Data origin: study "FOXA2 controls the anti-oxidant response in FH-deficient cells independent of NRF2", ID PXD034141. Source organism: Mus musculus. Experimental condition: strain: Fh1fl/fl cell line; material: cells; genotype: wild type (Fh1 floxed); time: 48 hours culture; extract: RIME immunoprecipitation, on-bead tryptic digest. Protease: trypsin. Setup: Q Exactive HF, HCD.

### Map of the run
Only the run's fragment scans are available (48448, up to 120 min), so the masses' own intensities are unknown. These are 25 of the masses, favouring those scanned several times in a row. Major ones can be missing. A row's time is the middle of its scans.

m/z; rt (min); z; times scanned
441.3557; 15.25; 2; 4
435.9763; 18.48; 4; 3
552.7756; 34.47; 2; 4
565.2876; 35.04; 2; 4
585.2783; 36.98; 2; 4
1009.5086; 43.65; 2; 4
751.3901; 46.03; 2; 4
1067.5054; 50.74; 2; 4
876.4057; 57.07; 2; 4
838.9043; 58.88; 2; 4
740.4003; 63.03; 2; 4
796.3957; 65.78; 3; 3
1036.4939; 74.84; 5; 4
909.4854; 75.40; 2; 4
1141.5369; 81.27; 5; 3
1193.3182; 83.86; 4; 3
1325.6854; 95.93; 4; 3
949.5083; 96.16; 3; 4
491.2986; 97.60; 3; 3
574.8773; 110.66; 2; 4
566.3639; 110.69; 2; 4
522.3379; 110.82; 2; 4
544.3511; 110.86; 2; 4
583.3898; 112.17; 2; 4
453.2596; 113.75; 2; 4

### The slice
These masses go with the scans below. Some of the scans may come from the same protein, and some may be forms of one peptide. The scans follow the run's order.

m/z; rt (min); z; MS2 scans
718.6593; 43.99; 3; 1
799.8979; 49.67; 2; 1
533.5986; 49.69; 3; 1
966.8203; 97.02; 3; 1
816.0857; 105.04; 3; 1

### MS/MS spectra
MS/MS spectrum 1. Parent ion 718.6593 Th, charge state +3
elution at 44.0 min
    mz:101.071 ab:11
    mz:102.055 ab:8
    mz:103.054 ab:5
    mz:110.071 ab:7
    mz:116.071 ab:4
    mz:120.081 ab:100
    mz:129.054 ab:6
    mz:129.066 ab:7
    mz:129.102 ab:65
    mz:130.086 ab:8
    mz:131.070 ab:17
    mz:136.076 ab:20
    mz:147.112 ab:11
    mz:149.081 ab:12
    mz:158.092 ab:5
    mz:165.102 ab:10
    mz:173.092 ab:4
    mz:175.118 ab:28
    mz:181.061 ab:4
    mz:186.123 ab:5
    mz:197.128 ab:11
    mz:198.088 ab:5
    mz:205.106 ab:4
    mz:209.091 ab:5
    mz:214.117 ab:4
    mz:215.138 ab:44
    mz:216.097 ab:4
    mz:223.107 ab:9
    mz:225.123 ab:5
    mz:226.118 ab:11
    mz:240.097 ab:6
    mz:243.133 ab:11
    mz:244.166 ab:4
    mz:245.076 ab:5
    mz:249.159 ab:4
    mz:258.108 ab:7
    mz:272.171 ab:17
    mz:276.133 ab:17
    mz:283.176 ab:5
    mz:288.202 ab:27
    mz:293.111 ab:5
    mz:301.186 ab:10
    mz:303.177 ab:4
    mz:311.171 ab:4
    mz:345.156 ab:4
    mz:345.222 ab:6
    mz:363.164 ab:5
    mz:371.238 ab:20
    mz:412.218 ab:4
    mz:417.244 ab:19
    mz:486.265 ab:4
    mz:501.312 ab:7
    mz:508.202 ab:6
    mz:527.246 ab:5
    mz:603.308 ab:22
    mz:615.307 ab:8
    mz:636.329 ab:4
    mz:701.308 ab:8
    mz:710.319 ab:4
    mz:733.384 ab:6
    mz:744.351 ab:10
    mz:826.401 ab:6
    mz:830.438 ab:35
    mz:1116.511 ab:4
Putative peptide: EIFQSMSNTDEKEEDVPR [0.90]
Fragment ions:
120.081 → immonium F
215.138 → a2+
175.118 → y1+
371.238 → y3+
272.171 → y2+
243.133 → b2+
101.071 → immonium Q
744.351 → y6+
102.055 → a1+
701.308 → y12-NH3++
615.307 → y5+
363.164 → int FQS
158.092 → y1-NH3+
186.123 → y3++
225.123 → b2-H2O+
1116.511 → y9+
486.265 → y4+
345.156 → int FQS-H2O

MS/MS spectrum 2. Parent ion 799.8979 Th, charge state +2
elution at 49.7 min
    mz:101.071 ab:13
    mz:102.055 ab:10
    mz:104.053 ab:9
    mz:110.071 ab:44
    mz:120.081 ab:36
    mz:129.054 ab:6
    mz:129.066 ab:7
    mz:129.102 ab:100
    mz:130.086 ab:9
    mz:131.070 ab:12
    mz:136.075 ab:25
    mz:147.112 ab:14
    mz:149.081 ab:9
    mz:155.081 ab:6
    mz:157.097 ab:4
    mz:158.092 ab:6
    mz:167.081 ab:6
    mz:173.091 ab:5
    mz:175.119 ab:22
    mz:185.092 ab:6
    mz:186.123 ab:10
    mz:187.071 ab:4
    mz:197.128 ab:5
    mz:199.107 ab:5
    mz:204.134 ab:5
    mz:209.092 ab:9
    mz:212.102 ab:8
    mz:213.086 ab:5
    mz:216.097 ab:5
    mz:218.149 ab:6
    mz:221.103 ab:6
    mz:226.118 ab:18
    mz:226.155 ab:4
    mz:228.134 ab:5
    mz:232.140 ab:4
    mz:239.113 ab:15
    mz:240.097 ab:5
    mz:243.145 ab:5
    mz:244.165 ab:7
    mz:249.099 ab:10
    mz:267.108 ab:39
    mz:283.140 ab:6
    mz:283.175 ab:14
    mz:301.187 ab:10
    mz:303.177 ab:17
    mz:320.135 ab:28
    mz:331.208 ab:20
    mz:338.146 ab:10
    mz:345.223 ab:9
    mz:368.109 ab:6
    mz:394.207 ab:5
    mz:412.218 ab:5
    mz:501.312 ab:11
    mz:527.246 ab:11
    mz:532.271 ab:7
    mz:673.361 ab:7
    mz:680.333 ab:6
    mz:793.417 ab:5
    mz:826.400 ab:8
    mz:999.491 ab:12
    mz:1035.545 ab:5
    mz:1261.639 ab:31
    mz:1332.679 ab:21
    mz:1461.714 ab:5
Putative peptide: HEAPEELLAYDGVR [0.90]
Fragment ions:
110.071 → immonium H
267.108 → b2+
1261.639 → y11+
320.135 → b3-H2O+
136.075 → immonium Y
175.119 → y1+
1332.679 → y12+
331.208 → y3+
239.113 → a2+
338.146 → b3+
102.055 → immonium E
249.099 → b2-H2O+
680.333 → y6+
158.092 → y1-NH3+
793.417 → y7+
1035.545 → y9+
1461.714 → y13+

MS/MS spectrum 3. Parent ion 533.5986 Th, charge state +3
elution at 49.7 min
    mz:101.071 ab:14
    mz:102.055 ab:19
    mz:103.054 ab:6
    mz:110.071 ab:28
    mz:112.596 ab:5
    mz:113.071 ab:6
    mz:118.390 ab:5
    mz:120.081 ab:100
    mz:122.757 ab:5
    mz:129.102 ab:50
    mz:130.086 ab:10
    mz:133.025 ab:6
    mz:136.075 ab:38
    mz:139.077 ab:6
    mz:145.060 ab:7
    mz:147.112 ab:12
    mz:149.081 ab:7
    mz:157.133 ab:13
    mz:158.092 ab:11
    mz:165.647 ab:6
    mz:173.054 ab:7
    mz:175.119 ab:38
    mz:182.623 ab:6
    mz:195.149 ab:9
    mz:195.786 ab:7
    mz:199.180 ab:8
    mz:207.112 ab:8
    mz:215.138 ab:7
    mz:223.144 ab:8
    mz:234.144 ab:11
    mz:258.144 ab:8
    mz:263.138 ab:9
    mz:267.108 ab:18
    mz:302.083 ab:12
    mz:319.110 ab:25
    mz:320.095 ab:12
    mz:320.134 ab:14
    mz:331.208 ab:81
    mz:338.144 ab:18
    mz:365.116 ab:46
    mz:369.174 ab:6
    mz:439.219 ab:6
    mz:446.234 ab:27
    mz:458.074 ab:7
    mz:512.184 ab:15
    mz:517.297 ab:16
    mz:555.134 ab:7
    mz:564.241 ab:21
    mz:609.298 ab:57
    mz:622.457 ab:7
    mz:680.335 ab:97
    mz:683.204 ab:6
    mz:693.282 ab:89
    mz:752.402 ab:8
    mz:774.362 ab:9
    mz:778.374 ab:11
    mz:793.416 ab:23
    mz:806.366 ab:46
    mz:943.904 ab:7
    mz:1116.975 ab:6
Same neutral mass as scan 2, at another charge and at about the same time. Recurring here: that scan's b2+, b3+, y1+, y3+, y6+ and y7+.
Putative peptide: HEAPEELLAYDGVR [0.99]
Fragment ions:
680.335 → y6+
693.282 → b6+
331.208 → y3+
609.298 → y5+
806.366 → b7+
136.075 → immonium Y
175.119 → y1+
110.071 → immonium H
446.234 → y4+
793.416 → y7+
564.241 → b5+
102.055 → immonium E
338.144 → b3+
267.108 → b2+
320.134 → b3-H2O+
158.092 → y1-NH3+
778.374 → a7+
173.054 → int DG
145.060 → int DG-CO

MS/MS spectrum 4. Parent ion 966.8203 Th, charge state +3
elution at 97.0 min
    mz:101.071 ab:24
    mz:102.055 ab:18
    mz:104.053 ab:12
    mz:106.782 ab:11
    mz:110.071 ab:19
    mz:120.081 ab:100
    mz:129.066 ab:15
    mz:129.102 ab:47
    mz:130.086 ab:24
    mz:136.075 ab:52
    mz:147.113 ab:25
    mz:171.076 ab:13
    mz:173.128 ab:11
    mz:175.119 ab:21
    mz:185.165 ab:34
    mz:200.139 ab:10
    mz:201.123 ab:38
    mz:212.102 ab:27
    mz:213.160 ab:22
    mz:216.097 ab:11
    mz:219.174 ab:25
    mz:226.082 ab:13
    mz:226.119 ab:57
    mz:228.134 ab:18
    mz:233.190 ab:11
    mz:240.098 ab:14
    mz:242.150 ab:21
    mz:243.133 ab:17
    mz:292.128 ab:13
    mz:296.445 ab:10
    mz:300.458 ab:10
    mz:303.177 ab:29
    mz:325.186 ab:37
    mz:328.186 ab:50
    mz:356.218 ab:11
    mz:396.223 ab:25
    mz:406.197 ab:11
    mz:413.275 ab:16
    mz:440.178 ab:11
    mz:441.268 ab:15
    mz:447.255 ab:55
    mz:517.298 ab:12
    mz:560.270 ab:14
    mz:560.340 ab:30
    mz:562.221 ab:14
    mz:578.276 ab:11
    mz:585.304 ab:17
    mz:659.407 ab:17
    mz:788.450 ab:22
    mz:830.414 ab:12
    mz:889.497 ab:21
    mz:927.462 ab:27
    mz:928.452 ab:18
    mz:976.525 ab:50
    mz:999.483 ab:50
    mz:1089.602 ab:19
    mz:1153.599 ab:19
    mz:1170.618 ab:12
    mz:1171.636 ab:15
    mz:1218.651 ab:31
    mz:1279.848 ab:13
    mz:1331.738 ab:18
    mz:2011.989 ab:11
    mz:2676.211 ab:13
Putative peptide: LVDISYGGEN[Deamidated]GFNQAIELSTEVLSNVK isolated at M+1 [0.65]; LVDISYGGENGFN[Deamidated]QAIELSTEVLSNVK isolated at M+1 [0.15]; anything else [0.20]
Fragment ions (top candidate):
120.081 → immonium F
447.255 → y4+
136.075 → immonium Y
976.525 → y9+
328.186 → b3+
129.102 → y1-H2O+
185.165 → a2+
1218.651 → y11+
560.340 → y5+
147.113 → y1+
101.071 → immonium Q
130.086 → y1-NH3+
788.450 → y7+
213.160 → b2+
889.497 → y8+
1331.738 → y12+
102.055 → immonium E
659.407 → y6+
413.275 → a4+
441.268 → b4+
356.218 → int IEL

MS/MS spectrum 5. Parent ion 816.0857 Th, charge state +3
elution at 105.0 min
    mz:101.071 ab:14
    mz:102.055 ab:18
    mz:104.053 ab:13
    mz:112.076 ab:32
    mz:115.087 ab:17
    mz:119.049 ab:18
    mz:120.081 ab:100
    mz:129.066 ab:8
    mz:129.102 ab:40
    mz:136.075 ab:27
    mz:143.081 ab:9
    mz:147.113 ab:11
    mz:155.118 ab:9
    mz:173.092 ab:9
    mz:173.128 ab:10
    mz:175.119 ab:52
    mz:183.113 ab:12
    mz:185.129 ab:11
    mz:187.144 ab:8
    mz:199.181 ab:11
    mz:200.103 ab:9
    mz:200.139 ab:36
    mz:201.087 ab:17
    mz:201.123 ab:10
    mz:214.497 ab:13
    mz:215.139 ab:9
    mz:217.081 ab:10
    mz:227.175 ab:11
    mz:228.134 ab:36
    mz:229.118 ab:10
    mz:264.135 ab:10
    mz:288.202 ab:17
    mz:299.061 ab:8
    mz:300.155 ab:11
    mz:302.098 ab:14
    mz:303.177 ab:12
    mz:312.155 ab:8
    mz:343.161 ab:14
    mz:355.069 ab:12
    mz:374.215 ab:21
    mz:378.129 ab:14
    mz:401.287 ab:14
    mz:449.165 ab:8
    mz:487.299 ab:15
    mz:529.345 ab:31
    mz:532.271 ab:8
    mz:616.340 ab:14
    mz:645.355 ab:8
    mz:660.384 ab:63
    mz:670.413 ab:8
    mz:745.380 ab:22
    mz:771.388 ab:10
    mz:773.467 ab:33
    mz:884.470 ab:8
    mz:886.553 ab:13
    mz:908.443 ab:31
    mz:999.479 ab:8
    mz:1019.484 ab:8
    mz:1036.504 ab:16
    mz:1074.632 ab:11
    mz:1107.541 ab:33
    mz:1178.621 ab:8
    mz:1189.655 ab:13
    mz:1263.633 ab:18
Putative peptide: NLDLDSIIAEVRAQYEEIAQR [0.99]
Fragment ions:
175.119 → y1+
228.134 → b2+
200.139 → a2+
1107.541 → y9+
908.443 → y7+
136.075 → immonium Y
745.380 → y6+
374.215 → y3+
102.055 → immonium E
1263.633 → y10+
1036.504 → y8+
487.299 → y4+
343.161 → b3+
616.340 → y5+
101.071 → immonium Q
303.177 → y2+
300.155 → int AEV
771.388 → b7+
884.470 → b8+
1019.484 → y8-NH3+
Likely co-fragmented peptide: AAFDDAIAELDTLSEESYKDSTLIMQLLR, 4+, precursor 815.40. Ions: b2+ 143.081, y2+ 288.202, y3+ 401.287, y4+ 529.345, y5+ 660.384, y6+ 773.467, y7+ 886.553, y9+ 1074.632, y10+ 1189.655

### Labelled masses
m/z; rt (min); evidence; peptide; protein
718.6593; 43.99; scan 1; EIFQSMSNTDEKEEDVPR; Nol8
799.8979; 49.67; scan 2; HEAPEELLAYDGVR; Tbl3
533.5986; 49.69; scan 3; HEAPEELLAYDGVR; Tbl3
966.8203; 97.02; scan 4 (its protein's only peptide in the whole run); LVDISYGGEN[Deamidated]GFNQAIELSTEVLSNVK isolated at M+1 (uncertain); Etf1, if the peptide is right (rests on one peptide)
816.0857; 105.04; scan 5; NLDLDSIIAEVRAQYEEIAQR; -